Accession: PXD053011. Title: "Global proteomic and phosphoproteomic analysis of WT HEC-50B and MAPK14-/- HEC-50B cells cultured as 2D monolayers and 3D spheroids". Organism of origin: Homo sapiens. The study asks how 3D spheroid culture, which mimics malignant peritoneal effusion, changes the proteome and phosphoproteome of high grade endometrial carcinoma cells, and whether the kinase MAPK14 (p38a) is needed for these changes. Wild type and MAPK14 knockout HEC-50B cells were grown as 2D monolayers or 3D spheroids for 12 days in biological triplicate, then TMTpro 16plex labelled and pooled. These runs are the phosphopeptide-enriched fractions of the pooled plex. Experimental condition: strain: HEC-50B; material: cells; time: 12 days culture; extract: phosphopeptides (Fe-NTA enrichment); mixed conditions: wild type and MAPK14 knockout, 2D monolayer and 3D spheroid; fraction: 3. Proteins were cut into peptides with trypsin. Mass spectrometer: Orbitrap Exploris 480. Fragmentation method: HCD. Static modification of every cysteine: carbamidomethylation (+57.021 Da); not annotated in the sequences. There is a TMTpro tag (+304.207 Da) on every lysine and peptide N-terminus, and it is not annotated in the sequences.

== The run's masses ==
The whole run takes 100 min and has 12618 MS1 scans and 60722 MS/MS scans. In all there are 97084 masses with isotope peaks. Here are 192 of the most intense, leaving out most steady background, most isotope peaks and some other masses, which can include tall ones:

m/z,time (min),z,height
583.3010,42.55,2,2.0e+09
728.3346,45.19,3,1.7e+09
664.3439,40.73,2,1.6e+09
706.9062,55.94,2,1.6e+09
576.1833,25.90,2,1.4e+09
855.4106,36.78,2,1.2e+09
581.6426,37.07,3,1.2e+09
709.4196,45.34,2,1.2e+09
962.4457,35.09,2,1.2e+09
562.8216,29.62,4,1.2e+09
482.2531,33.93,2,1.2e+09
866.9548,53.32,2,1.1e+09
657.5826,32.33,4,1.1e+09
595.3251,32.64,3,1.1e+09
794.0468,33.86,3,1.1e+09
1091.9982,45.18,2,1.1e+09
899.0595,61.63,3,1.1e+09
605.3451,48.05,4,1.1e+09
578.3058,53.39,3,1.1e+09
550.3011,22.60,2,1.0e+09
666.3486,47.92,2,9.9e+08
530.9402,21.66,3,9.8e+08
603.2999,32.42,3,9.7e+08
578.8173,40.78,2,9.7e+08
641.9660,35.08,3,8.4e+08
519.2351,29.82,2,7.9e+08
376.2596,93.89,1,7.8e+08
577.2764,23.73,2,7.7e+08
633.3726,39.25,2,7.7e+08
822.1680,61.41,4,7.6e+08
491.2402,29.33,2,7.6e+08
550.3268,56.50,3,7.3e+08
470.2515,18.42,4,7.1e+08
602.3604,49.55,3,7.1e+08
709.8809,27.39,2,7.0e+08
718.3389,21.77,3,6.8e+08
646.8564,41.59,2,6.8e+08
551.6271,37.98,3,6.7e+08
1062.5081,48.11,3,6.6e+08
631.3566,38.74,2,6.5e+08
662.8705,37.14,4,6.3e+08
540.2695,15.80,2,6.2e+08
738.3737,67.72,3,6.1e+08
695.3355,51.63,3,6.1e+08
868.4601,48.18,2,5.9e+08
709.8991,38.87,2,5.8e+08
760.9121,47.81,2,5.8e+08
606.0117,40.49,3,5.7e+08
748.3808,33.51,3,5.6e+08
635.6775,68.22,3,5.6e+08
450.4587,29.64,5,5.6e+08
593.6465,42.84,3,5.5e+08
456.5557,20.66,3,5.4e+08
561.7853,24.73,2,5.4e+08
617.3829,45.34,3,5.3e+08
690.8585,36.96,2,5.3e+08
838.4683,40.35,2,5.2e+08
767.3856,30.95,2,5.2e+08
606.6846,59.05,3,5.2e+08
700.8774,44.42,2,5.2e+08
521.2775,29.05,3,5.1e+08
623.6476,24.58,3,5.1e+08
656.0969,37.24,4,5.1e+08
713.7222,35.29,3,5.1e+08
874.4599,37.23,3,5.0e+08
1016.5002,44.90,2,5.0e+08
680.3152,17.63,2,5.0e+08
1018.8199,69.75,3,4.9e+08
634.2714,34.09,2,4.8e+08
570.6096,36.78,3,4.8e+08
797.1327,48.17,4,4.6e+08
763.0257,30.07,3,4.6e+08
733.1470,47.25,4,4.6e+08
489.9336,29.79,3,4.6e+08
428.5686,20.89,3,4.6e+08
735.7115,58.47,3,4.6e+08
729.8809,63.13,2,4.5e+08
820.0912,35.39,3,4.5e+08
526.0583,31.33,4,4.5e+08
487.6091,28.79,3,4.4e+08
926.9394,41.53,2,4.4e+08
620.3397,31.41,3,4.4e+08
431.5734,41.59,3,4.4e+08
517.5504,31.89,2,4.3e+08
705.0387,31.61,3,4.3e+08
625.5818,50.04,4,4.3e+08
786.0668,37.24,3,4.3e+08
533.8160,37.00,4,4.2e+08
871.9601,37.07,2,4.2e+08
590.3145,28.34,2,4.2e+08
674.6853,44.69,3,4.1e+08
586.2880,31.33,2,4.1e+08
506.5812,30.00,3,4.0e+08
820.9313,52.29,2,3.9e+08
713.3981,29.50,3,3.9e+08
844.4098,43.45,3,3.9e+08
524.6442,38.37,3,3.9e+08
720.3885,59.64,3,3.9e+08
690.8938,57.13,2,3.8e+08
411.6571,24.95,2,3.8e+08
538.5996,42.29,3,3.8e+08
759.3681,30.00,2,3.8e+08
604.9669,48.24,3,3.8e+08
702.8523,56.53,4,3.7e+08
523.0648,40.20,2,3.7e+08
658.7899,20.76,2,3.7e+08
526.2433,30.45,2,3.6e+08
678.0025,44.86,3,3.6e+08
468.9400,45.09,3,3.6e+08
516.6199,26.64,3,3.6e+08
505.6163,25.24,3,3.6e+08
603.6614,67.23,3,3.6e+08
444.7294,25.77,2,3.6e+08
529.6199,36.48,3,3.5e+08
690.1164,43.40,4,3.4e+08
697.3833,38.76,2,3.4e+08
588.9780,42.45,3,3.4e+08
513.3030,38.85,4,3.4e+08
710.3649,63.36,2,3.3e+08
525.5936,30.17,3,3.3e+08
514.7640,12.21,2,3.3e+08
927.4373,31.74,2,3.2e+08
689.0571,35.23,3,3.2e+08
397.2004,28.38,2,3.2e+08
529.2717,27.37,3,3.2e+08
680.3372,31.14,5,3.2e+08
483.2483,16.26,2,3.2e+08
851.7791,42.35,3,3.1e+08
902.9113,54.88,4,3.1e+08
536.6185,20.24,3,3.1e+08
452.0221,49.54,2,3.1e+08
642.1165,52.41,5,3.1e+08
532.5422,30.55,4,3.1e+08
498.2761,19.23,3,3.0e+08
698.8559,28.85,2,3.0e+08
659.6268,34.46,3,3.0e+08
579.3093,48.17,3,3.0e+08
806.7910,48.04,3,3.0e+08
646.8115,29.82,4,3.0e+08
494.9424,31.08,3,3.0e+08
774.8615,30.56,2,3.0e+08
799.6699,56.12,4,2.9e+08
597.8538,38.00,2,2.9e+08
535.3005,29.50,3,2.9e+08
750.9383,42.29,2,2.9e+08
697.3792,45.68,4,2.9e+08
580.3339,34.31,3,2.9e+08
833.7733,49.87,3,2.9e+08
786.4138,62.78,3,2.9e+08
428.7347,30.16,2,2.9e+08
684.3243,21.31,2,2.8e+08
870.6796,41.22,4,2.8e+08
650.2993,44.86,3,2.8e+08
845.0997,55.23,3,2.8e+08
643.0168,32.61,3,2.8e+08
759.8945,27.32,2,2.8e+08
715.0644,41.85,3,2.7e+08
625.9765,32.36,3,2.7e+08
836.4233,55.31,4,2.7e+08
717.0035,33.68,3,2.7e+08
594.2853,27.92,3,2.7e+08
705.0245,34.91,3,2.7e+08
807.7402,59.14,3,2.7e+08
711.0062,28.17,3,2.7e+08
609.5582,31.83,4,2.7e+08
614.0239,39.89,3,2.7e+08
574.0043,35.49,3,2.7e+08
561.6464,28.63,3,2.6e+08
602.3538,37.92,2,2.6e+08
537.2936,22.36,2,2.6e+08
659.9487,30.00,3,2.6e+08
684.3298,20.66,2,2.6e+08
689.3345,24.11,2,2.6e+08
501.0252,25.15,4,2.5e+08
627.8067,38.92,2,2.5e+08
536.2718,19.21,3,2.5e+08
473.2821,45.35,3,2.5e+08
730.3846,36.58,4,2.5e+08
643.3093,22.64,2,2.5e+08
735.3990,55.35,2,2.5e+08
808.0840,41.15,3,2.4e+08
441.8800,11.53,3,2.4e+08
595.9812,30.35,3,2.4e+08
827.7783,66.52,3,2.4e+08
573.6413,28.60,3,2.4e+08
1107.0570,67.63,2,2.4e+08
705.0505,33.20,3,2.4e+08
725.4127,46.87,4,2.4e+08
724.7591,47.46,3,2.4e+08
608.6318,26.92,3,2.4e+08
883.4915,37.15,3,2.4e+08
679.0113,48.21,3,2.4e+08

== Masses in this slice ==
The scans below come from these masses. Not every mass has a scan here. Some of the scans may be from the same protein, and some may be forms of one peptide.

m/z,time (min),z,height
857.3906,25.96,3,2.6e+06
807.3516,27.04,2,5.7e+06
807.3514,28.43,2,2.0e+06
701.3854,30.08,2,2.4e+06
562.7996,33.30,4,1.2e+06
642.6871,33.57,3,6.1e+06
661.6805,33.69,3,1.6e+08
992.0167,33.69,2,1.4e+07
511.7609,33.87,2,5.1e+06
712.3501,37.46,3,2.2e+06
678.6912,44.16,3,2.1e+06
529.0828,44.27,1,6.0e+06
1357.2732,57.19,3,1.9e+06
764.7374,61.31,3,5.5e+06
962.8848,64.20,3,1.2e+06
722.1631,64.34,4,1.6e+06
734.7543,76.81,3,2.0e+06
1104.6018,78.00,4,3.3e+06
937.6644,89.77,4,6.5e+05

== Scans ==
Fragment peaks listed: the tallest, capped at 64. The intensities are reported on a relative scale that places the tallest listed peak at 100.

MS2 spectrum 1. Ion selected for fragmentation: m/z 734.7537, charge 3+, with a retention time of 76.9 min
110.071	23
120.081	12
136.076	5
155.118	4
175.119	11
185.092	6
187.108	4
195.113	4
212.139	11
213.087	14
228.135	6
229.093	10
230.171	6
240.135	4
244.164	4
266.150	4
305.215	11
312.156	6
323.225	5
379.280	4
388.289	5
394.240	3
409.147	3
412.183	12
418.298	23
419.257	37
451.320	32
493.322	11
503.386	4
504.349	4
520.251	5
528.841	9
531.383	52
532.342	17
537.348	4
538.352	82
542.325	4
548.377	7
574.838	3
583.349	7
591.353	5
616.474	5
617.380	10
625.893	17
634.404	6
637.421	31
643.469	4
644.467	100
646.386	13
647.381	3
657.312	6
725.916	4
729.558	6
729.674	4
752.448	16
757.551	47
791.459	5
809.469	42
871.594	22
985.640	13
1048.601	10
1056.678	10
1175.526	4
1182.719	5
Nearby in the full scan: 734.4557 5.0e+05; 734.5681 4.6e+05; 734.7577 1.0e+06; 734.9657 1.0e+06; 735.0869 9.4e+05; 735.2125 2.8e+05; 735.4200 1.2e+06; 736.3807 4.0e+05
Peak assignments: y1 +K at 451.32, y2 +S at 538.35, y3 +V at 637.42, y4 +D at 752.45, y5 +G at 809.47, b1 +L at 418.30, b2 +L at 531.38, b3 +L at 644.47, b4 +I at 757.55, b5 +N at 871.59, b6 +N at 985.64, b7 +A at 1056.68, y5-H2O at 791.46, y8-H3PO4 at 1048.60, b9-H3PO4 at 1182.72, a2 at 503.39, a3 at 616.47, a4 at 729.56, VS internal at 187.11, IN internal at 228.14, NN internal at 229.09, AGS[+79.9663]L internal at 409.15, tag ion at 305.22
Hits: {"LLLINNAGS[+79.9663]LGDVSK": 0.99}
Protein: Sepiapterin reductase (SPR, P35270)

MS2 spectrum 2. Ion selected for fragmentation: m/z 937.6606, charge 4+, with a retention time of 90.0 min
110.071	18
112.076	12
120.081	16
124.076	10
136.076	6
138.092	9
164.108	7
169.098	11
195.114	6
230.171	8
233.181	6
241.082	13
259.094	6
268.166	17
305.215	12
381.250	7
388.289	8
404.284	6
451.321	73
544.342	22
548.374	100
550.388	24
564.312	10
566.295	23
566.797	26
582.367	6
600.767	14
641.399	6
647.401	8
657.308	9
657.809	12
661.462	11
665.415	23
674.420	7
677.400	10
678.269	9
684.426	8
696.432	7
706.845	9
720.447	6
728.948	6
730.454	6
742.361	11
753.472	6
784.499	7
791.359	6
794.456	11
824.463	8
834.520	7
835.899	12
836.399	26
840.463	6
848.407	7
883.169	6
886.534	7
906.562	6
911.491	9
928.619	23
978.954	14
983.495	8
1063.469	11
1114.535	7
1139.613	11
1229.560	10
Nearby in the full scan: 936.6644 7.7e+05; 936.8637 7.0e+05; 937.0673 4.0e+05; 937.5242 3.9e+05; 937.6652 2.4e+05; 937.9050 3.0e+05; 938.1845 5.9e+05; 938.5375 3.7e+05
Peak assignments: -
Hits: no peptide assigned

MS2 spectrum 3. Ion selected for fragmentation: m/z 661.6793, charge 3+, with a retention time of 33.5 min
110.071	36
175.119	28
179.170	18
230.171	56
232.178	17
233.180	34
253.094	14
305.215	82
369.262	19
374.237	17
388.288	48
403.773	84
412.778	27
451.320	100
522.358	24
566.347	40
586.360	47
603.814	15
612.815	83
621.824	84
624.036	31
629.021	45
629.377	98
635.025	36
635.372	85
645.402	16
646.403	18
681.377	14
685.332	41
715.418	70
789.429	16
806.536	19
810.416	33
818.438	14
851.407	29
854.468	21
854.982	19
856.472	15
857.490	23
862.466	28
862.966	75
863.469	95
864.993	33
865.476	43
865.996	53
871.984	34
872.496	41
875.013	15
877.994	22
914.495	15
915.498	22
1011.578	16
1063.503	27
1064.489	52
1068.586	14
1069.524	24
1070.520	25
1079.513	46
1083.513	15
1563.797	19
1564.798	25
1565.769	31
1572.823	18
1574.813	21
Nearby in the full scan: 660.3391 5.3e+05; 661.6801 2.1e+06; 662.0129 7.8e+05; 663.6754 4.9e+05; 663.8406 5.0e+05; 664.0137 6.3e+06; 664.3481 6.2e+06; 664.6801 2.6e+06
Peak assignments: y1 +K at 451.32, y2 +D at 566.35, y3 +D at 681.38, y4 +E at 810.42, y7 +PGD at 1079.51, b1++ +K at 369.26, b2-H3PO4 at 806.54, b2-H3PO4++ at 403.77, p-H3PO4+++ at 629.02, tag ion at 305.22
Hits: {"KS[+79.9663]PGDEDDK": 0.99}
Protein: Hepatoma-derived growth factor-related protein 3 (HDGFL3, Q9Y3E1)

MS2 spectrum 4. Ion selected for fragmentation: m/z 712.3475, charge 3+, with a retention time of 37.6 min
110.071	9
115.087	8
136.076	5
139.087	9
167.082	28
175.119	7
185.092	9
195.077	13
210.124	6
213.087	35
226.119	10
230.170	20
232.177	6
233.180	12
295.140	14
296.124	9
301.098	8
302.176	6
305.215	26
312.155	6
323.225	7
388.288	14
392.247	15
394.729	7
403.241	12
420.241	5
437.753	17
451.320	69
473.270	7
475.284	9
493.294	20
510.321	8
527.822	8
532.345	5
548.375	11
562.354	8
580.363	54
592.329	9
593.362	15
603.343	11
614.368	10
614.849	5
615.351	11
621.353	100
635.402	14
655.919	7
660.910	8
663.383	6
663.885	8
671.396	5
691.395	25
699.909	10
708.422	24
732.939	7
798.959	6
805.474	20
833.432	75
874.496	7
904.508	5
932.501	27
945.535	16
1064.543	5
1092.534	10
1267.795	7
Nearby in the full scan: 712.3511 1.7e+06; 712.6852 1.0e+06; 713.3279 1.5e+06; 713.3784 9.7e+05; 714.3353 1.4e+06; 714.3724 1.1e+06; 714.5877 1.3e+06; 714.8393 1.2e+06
Peak assignments: y1 +K at 451.32, y2 +E at 580.36, y3 +Q at 708.42, y4 +P at 805.47, y4++ at 403.24, b1 +S at 392.25, b2 +T at 493.29, b3 +Q at 621.35, b5 +PD at 833.43, b6 +V at 932.50, b7 +C at 1092.53, y2-H2O at 562.35, y3-NH3 at 691.40, y4-NH3++ at 394.73, y5-H3PO4 at 874.50, y5-H3PO4++ at 437.75, y6-H3PO4 at 945.54, y6-H3PO4++ at 473.27, b2-H2O at 475.28, b3-H2O at 603.34, a3 at 593.36, a6 at 904.51, a7 at 1064.54, PD-CO internal at 185.09, PD internal at 213.09, QP internal at 226.12, PDV internal at 312.16, tag ion at 305.22
Hits: {"STQPDVCAS[+79.9663]PQEK": 0.99}
Protein: GON-4-like protein (GON4L, Q3T8J9)

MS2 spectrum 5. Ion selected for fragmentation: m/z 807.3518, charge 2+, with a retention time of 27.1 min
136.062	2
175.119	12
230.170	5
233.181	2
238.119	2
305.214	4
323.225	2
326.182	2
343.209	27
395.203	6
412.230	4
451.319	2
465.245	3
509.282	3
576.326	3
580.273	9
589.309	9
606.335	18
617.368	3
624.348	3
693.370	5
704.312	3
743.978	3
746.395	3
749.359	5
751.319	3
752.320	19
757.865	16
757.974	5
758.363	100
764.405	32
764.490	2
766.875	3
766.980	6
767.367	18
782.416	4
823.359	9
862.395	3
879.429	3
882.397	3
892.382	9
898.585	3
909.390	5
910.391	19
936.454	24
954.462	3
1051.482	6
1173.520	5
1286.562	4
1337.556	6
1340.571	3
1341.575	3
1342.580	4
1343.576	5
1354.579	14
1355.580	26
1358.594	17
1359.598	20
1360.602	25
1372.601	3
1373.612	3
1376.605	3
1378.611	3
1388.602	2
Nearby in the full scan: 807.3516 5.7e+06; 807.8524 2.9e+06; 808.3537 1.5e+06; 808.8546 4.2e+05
Peak assignments: y1 +R at 175.12, y3 +PA at 343.21, y6 +PPS[+79.9663] at 704.31, b1 +C at 465.25, b2 +D at 580.27, b4 +GD at 752.32, b5 +A at 823.36, b6 +S at 910.39, y3-NH3 at 326.18, y4-H3PO4 at 412.23, y5-H3PO4 at 509.28, y6-H3PO4 at 606.34, y7-H3PO4 at 693.37, y8-H3PO4 at 764.41, y9-H3PO4 at 879.43, y10-H3PO4 at 936.45, y11-H3PO4 at 1051.48, b6-H2O at 892.38, b9-H3PO4 at 1173.52, a6 at 882.40, p-H3PO4++ at 758.36, tag ion at 305.21
Hits: {"CDGDASPPS[+79.9663]PAR": 0.99}
Protein: Histone RNA hairpin-binding protein (SLBP, Q14493)

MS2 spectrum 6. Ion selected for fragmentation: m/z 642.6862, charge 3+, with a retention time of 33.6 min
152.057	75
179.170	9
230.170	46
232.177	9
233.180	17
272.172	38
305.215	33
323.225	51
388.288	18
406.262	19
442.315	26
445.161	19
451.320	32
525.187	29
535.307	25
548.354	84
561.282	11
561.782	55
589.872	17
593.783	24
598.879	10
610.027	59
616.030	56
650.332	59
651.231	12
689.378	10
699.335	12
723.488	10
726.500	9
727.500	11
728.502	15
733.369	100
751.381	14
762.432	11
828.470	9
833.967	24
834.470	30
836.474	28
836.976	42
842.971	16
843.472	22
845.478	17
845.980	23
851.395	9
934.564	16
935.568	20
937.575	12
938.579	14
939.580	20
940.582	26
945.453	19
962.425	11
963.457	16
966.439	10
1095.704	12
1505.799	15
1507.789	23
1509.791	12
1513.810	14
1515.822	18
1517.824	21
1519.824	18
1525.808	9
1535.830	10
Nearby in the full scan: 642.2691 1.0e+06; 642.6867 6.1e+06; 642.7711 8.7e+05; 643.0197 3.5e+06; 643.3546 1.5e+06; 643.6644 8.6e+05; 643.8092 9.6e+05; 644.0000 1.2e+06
Peak assignments: y1 +K at 451.32, y2++ +K at 442.32, y4 +PD at 1095.70, y4++ at 548.35, b1 +T at 406.26, b2 +E at 535.31, b3 +D at 650.33, y5-H3PO4++ at 589.87, b4-H3PO4 at 733.37, b6-H3PO4 at 945.45, b7-H3PO4++ at 689.38, p-H3PO4+++ at 610.03, tag ion at 305.22
Hits: {"TEDT[+79.9663]PDKK": 0.99}
Protein: Nuclear pore complex protein Nup50 (NUP50, Q9UKX7)

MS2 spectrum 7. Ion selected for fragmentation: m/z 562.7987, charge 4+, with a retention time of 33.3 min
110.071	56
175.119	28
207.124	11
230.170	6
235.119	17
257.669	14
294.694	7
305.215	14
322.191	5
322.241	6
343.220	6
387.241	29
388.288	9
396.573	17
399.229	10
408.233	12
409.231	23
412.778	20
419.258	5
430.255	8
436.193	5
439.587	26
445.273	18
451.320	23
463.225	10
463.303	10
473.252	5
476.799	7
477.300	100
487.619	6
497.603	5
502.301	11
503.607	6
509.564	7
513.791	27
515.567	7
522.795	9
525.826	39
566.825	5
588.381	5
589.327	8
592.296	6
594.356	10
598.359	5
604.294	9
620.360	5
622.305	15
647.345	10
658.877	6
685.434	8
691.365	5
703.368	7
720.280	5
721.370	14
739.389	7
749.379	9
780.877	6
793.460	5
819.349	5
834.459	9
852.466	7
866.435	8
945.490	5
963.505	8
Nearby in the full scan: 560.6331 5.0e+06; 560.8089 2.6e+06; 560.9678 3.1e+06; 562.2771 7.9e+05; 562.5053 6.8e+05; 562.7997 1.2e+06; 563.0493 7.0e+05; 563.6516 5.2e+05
Peak assignments: y1 +R at 175.12, y3 +PH at 409.23, y6 +GSS[+79.9663] at 720.28, y7 +V at 819.35, b2++ +SK at 412.78, b3++ +E at 477.30, b4++ +P at 525.83, b5++ +H at 594.36, b5+++ at 396.57, b6++ +E at 658.88, b6+++ at 439.59, b9++ +LVG at 793.46, y6-H3PO4 at 622.31, y7-H3PO4 at 721.37, y8-H3PO4 at 834.46, y9-H3PO4 at 963.51, PH-CO internal at 207.12, PH internal at 235.12, imm H at 110.07, tag ion at 305.22
Hits: {"SKEPHELVGSS[+79.9663]PHR": 0.85, "SKEPHELVGS[+79.9663]SPHR": 0.10}
Protein: GON-4-like protein (GON4L, Q3T8J9)

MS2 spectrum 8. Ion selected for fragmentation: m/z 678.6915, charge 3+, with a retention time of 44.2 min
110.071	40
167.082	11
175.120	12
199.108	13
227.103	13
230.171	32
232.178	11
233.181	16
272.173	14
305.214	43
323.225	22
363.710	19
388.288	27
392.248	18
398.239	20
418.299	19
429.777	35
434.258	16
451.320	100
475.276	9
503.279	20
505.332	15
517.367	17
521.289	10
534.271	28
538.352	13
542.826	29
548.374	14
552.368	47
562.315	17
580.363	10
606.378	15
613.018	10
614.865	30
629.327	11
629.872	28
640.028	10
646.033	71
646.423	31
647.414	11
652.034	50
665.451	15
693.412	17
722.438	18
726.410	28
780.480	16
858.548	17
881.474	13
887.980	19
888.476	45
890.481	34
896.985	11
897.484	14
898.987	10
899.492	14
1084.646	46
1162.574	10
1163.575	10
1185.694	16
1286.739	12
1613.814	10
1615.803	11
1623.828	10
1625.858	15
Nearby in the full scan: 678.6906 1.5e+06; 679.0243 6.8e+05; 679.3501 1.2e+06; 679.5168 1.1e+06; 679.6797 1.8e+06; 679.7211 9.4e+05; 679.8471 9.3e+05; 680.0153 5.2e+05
Peak assignments: y1 +R at 175.12, y2 +P at 272.17, y5 +GPK at 858.55, y5++ at 429.78, y7 +PE at 1084.65, y7++ at 542.83, y8 +T at 1185.69, y11+++ +SFT[+79.9663] at 534.27, b1 +E at 434.26, b2 +S at 521.29, b2-H2O at 503.28, p-H3PO4+++ at 646.03, tag ion at 305.21
Hits: {"ESFT[+79.9663]TPEGPKPR": 0.60, "ESFTT[+79.9663]PEGPKPR": 0.20, "ES[+79.9663]FTTPEGPKPR": 0.15}
Protein: Histone RNA hairpin-binding protein (SLBP, Q14493)

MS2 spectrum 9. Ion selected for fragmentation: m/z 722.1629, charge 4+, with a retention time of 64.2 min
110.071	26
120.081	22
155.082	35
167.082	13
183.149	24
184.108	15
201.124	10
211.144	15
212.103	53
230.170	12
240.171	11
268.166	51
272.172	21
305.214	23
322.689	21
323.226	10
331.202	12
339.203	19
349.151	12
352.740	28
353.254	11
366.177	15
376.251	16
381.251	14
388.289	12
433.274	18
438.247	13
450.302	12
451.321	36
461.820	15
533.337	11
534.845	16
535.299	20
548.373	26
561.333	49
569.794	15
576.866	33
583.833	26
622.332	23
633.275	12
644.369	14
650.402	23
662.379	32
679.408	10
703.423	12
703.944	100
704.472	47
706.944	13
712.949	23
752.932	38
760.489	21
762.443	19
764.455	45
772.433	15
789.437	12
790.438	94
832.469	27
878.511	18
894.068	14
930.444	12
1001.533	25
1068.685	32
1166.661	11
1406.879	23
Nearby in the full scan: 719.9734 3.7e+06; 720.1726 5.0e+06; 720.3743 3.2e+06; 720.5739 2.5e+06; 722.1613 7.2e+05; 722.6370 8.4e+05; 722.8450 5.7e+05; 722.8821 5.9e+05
Peak assignments: y1 +K at 451.32, y3 +PR at 704.47, y3++ at 352.74, y7 at 1166.66, y7++ at 583.83, y10++ +PIQ at 752.93, b1 +A at 376.25, b2 +G at 433.27, b3 +Q at 561.33, b4 +T at 662.38, b5 +Q at 790.44, b7 +PN at 1001.53, y7-H3PO4 at 1068.69, y7-H3PO4++ at 534.85, y10-H3PO4 at 1406.88, y10-H3PO4++ at 703.94, y11-H3PO4++ at 760.49, y14-H3PO4++ at 894.07, b4-H2O at 644.37, b5-H2O at 772.43, a3 at 533.34, a5 at 762.44, PG internal at 155.08, LP-CO internal at 183.15, PN-CO internal at 184.11, LP internal at 211.14, PN internal at 212.10, PGI internal at 268.17, PIQ internal at 339.20, PNPG internal at 366.18, PGIL internal at 381.25, tag ion at 305.21
Hits: {"AGQTQPNPGILPIQPALT[+79.9663]PRK": 0.99}
Protein: AP2-associated protein kinase 1 (AAK1, Q2M2I8)

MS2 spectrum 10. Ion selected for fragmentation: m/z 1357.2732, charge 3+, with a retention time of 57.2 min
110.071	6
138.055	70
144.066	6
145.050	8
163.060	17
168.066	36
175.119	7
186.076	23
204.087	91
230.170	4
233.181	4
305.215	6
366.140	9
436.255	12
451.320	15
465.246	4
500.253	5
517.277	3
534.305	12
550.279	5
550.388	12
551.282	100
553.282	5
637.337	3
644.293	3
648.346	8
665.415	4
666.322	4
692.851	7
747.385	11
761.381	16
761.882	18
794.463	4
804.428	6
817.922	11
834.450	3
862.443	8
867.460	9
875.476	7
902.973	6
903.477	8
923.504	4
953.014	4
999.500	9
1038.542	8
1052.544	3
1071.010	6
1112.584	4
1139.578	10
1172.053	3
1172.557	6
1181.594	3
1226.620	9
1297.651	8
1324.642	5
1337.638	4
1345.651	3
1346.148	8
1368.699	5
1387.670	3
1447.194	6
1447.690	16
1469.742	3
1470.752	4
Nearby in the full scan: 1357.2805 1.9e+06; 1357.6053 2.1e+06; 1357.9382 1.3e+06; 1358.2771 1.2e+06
Peak assignments: y1 +R at 175.12, y4 +PYV at 534.31, y7 +LNN at 875.48, y8 +Y at 1038.54, y9 +T at 1139.58, y10 +S at 1226.62, y11 +A at 1297.65, y12 +A at 1368.70, y13 +T at 1469.74, b1 +M at 436.26, b2 +D at 551.28, y4-NH3 at 517.28, HexNAc fragment oxonium at 138.06, HexNAc fragment oxonium at 144.07, HexNAc-2H2O oxonium at 168.07, HexNAc-H2O oxonium at 186.08, HexNAc oxonium at 204.09, HexHexNAc oxonium at 366.14, Y0++ at 1345.65, Y1++ at 1447.19, tag ion at 305.22, Y0++ 13C at 1346.15, Y1++ 13C at 1447.69, y13 13C at 1470.75
Hits: {"MDPPCTNTTAASTYLNNPYVR plus an N-glycan near 1379 Da; its composition is open, taking the precursor as the M+1 isotope peak": 0.90}
Protein: Lysosomal protective protein (CTSA, P10619)

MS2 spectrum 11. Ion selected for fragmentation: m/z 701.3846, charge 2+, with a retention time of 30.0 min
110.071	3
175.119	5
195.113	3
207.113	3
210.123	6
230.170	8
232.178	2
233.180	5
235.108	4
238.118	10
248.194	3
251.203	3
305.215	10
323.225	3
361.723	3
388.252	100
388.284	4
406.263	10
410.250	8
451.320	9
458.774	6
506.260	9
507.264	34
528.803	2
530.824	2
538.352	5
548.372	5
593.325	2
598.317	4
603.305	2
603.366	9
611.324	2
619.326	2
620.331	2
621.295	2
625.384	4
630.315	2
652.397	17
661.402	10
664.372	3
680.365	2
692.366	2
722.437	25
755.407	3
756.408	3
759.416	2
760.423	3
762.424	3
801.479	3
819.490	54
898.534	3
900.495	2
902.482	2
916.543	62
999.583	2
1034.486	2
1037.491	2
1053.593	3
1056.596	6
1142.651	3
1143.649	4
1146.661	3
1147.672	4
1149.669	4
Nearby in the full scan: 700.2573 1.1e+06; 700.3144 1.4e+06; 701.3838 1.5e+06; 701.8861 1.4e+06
Peak assignments: y1 +K at 451.32, y2 +P at 548.37, y4 +SS at 722.44, y4++ at 361.72, y5 +P at 819.49, y5++ at 410.25, y6 +P at 916.54, y6++ at 458.77, y5-H2O at 801.48, y6-H2O at 898.53, p-H3PO4++ at 652.40, tag ion at 305.22
Hits: {"T[+79.9663]PPSSPK": 0.95}
Protein: AP2-associated protein kinase 1 (AAK1, Q2M2I8) (or a close relative)

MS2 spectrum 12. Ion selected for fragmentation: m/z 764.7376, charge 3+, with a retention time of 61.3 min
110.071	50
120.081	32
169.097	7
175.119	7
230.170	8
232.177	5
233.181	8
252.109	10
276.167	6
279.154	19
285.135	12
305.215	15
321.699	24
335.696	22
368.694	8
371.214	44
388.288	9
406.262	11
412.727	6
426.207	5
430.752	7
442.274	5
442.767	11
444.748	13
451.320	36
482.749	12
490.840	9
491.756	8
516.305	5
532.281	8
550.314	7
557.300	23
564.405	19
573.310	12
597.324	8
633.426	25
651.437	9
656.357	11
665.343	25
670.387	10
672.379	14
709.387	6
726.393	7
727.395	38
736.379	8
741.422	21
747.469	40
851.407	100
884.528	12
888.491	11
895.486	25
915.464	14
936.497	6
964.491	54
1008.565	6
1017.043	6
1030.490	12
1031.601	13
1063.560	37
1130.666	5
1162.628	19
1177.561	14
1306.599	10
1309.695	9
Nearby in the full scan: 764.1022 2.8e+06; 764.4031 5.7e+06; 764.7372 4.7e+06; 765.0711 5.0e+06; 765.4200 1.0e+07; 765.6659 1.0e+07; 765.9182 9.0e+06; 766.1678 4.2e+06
Peak assignments: y1 +K at 451.32, y2 +L at 564.41, y5++ +HNS[+79.9663] at 491.76, b1 +T at 406.26, b3 +GS at 550.31, b4 +D at 665.34, b5 +A at 736.38, b6 +D at 851.41, b7 +L at 964.49, b8 +V at 1063.56, b9 +V at 1162.63, b10 +F at 1309.70, y3-H3PO4 at 633.43, y4-H3PO4 at 747.47, y5-H3PO4 at 884.53, y5-H3PO4++ at 442.77, y5-H2O++ at 482.75, y6-H3PO4 at 1031.60, y6-H3PO4++ at 516.31, y7-H3PO4 at 1130.67, a7 at 936.50, HN internal at 252.11, FH internal at 285.14, imm H at 110.07, imm F at 120.08, tag ion at 305.22
Hits: {"TGSDADLVVFHNS[+79.9663]LK isolated at M+1": 0.99}
Protein: 2'-5'-oligoadenylate synthase 2 (OAS2, P29728)

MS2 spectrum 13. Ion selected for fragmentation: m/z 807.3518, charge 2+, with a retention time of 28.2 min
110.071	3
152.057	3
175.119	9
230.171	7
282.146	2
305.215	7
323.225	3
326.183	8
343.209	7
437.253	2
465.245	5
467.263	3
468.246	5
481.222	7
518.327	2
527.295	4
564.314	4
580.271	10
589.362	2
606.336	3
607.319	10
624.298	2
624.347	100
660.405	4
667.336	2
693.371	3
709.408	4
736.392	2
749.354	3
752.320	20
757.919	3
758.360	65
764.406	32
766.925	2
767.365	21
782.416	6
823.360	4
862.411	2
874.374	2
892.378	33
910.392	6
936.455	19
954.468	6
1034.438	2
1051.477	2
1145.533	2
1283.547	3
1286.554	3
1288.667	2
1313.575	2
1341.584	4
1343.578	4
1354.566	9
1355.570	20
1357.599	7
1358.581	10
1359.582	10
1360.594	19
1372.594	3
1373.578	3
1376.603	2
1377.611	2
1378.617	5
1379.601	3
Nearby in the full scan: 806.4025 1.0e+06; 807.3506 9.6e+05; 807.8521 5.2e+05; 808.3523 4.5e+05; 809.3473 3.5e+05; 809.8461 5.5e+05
Same precursor as scan 5. A modification may sit on another residue here, which would move the fragments between the two sites. Shared peaks include that scan's b1, b2, b4, b5, y1 and y3.
Peak assignments: y1 +R at 175.12, y3 +PA at 343.21, y5 +PS at 527.30, y6 +P at 624.35, y10 at 1034.44, b1 +C at 465.25, b2 +D at 580.27, b4 +GD at 752.32, b5 +A at 823.36, y3-NH3 at 326.18, y6-H2O at 606.34, y6-NH3 at 607.32, y7-H3PO4 at 693.37, y8-H3PO4 at 764.41, y10-H3PO4 at 936.46, y11-H3PO4 at 1051.48, b6-H3PO4 at 892.38, a1 at 437.25, p-H3PO4++ at 758.36, PPS internal at 282.15, tag ion at 305.22
Hits: {"CDGDAS[+79.9663]PPSPAR": 0.99}
Protein: Histone RNA hairpin-binding protein (SLBP, Q14493)

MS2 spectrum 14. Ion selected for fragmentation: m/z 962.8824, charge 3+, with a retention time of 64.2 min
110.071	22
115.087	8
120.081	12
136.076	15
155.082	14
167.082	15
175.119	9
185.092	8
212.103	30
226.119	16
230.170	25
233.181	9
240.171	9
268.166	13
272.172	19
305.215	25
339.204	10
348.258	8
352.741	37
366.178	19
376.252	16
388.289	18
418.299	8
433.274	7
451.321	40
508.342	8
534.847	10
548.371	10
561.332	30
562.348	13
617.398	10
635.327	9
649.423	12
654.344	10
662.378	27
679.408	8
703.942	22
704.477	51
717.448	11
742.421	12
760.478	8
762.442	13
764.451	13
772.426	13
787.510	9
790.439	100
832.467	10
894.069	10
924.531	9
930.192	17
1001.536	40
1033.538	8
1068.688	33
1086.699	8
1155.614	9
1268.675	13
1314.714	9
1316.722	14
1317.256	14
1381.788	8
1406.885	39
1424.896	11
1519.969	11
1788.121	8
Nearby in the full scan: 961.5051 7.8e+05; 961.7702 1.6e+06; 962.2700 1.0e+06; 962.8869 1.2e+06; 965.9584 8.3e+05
Peak assignments: y1 +K at 451.32, y3 +PR at 704.48, y3++ at 352.74, b1 +A at 376.25, b2 +G at 433.27, b3 +Q at 561.33, b4 +T at 662.38, b5 +Q at 790.44, b7 +PN at 1001.54, b9 +PG at 1155.61, b11 +IL at 1381.79, y4-H3PO4 at 787.51, y7-H3PO4 at 1068.69, y7-H3PO4++ at 534.85, y10-H3PO4 at 1406.89, y10-H3PO4++ at 703.94, y11-H3PO4 at 1519.97, y14-H3PO4++ at 894.07, b5-H2O at 772.43, a1 at 348.26, a5 at 762.44, PG internal at 155.08, PN internal at 212.10, QP internal at 226.12, PGI internal at 268.17, PIQ internal at 339.20, PNPG internal at 366.18, tag ion at 305.22
Hits: {"AGQTQPNPGILPIQPALT[+79.9663]PRK isolated at M+1": 0.99}
Protein: AP2-associated protein kinase 1 (AAK1, Q2M2I8)

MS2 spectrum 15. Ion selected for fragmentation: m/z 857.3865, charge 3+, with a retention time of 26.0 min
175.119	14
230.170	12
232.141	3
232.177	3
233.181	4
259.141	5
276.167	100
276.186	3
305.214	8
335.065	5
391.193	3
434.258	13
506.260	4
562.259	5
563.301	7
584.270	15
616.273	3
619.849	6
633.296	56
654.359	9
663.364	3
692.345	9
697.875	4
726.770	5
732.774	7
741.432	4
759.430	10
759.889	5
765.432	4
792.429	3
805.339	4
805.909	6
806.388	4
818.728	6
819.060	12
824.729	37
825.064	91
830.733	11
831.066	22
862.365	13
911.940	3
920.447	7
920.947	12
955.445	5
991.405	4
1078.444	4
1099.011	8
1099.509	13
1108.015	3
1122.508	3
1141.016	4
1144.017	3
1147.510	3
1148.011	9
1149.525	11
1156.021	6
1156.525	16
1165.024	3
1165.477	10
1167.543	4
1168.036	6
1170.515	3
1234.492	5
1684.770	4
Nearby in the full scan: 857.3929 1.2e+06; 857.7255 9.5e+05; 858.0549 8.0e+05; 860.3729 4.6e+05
Peak assignments: y1 +R at 175.12, y2 +T at 276.17, y3 +D at 391.19, y5 +GN at 562.26, y6 +A at 633.30, y8 +GD at 805.34, y9 +G at 862.37, y10 +E at 991.41, y11 +S at 1078.44, y12 +S at 1165.48, b1 +E at 434.26, b2 +E at 563.30, b3 +E at 692.35, b4 +N at 806.39, b5++ +K at 619.85, b16++ at 1148.01, y2-NH3 at 259.14, y6-NH3 at 616.27, y13-H3PO4 at 1234.49, y16-H3PO4++ at 955.45, b6-H3PO4++ at 654.36, b7-H3PO4++ at 697.88, b9-H3PO4++ at 805.91, b12-H3PO4++ at 920.45, b16-H3PO4++ at 1099.01, b17-H3PO4++ at 1149.53, p-H3PO4+++ at 824.73, tag ion at 305.21, p-H3PO4+++ 13C at 825.06, b12-H3PO4++ 13C at 920.95, b16-H3PO4++ 13C at 1099.51
Hits: {"EEENKS[+79.9663]SSEGGDAGNDTR": 0.90, "EEENKSS[+79.9663]SEGGDAGNDTR": 0.05}
Protein: Hepatoma-derived growth factor-related protein 3 (HDGFL3, Q9Y3E1)

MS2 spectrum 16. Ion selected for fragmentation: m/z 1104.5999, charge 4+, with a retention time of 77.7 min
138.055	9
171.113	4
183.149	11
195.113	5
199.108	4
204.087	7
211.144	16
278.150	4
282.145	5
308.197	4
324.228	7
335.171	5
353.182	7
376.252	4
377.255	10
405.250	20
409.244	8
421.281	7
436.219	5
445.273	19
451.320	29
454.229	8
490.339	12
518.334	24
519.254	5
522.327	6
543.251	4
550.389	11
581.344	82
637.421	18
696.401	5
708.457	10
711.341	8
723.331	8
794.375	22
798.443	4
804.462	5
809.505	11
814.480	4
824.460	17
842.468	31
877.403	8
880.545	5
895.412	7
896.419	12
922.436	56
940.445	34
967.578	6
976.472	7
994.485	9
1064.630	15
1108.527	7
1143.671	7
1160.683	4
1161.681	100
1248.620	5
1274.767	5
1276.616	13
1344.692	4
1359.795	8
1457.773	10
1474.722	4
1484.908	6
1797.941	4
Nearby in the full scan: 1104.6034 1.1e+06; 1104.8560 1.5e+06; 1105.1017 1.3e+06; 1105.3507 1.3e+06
Peak assignments: y1 +K at 451.32, y2 +V at 550.39, y3 +S at 637.42, y4 +A at 708.46, y5 +T at 809.51, y6 +A at 880.55, y7 +S at 967.58, y8 +P at 1064.63, y9 +P at 1161.68, y9++ at 581.34, y10 +L at 1274.77, y12 +PL at 1484.91, b1 +A at 376.25, b2 +S[+79.9663] at 543.25, b4 +PA at 711.34, b6 +TQ at 940.45, b10 at 1344.69, b11 +L at 1457.77, y9-H2O at 1143.67, b2-H3PO4 at 445.27, b5-H2O at 794.38, b6-H3PO4 at 842.47, b6-H2O at 922.44, b11-H3PO4 at 1359.80, PT-CO internal at 171.11, PL-CO internal at 183.15, PP internal at 195.11, PT internal at 199.11, PL internal at 211.14, PPS internal at 282.15, PPL internal at 308.20, PLL internal at 324.23, PPSA internal at 353.18, PPPL internal at 405.25, PTPL internal at 409.24, PPLL internal at 421.28, PPSAT internal at 454.23, PPPLL internal at 518.33, PTPLL internal at 522.33
Hits: {"AS[+79.9663]PATQPPPLLPPSATGPDATVGGPAPTPLLPPSATASVK": 0.90}
Protein: KH domain-containing, RNA-binding, signal transduction-associated protein 1 (KHDRBS1, Q07666)

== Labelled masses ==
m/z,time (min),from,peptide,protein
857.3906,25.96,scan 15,EEENKS[+79.9663]SSEGGDAGNDTR (site uncertain),HDGFL3
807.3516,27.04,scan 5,CDGDASPPS[+79.9663]PAR,SLBP
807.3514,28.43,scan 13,CDGDAS[+79.9663]PPSPAR,SLBP
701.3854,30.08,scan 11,T[+79.9663]PPSSPK,AAK1 (or a close relative)
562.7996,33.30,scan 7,SKEPHELVGSS[+79.9663]PHR (site uncertain),GON4L
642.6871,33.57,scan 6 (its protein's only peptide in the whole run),TEDT[+79.9663]PDKK,NUP50 (rests on one peptide)
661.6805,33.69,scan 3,KS[+79.9663]PGDEDDK,HDGFL3
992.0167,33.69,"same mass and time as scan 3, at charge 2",KS[+79.9663]PGDEDDK,HDGFL3
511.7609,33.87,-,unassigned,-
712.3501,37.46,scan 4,STQPDVCAS[+79.9663]PQEK,GON4L
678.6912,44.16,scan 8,ESFT[+79.9663]TPEGPKPR (site uncertain),SLBP
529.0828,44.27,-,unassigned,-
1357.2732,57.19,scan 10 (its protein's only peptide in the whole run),"MDPPCTNTTAASTYLNNPYVR with an N-glycan of about 1379 Da, composition not settled, taking the precursor as the M+1 isotope peak",CTSA (rests on one peptide)
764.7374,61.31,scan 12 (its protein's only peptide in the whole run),TGSDADLVVFHNS[+79.9663]LK isolated at M+1,OAS2 (rests on one peptide)
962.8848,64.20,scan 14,AGQTQPNPGILPIQPALT[+79.9663]PRK isolated at M+1,AAK1
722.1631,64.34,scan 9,AGQTQPNPGILPIQPALT[+79.9663]PRK,AAK1
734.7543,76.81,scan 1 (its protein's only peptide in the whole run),LLLINNAGS[+79.9663]LGDVSK,SPR (rests on one peptide)
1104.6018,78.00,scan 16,AS[+79.9663]PATQPPPLLPPSATGPDATVGGPAPTPLLPPSATASVK,KHDRBS1
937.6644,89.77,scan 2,unassigned,-

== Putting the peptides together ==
- Scans 3 and 15: 2 peptides of Hepatoma-derived growth factor-related protein 3 (HDGFL3, Q9Y3E1). These scans cover residues 161-169 and 173-190 of its 203 residues.
- Scans 4 and 7: 2 peptides of GON-4-like protein (GON4L, Q3T8J9). These scans cover residues 198-210 and 1886-1899 of its 2241 residues.
- Scans 5, 8 and 13: 2 peptides of Histone RNA hairpin-binding protein (SLBP, Q14493). These scans cover residues 15-26 and 58-69 of its 270 residues.
- Scans 9, 11 and 14: 2 peptides of AP2-associated protein kinase 1 (AAK1, Q2M2I8). These scans cover residues 372-392 and 620-626 of its 961 residues. 1 of the peptides could also come from a close relative.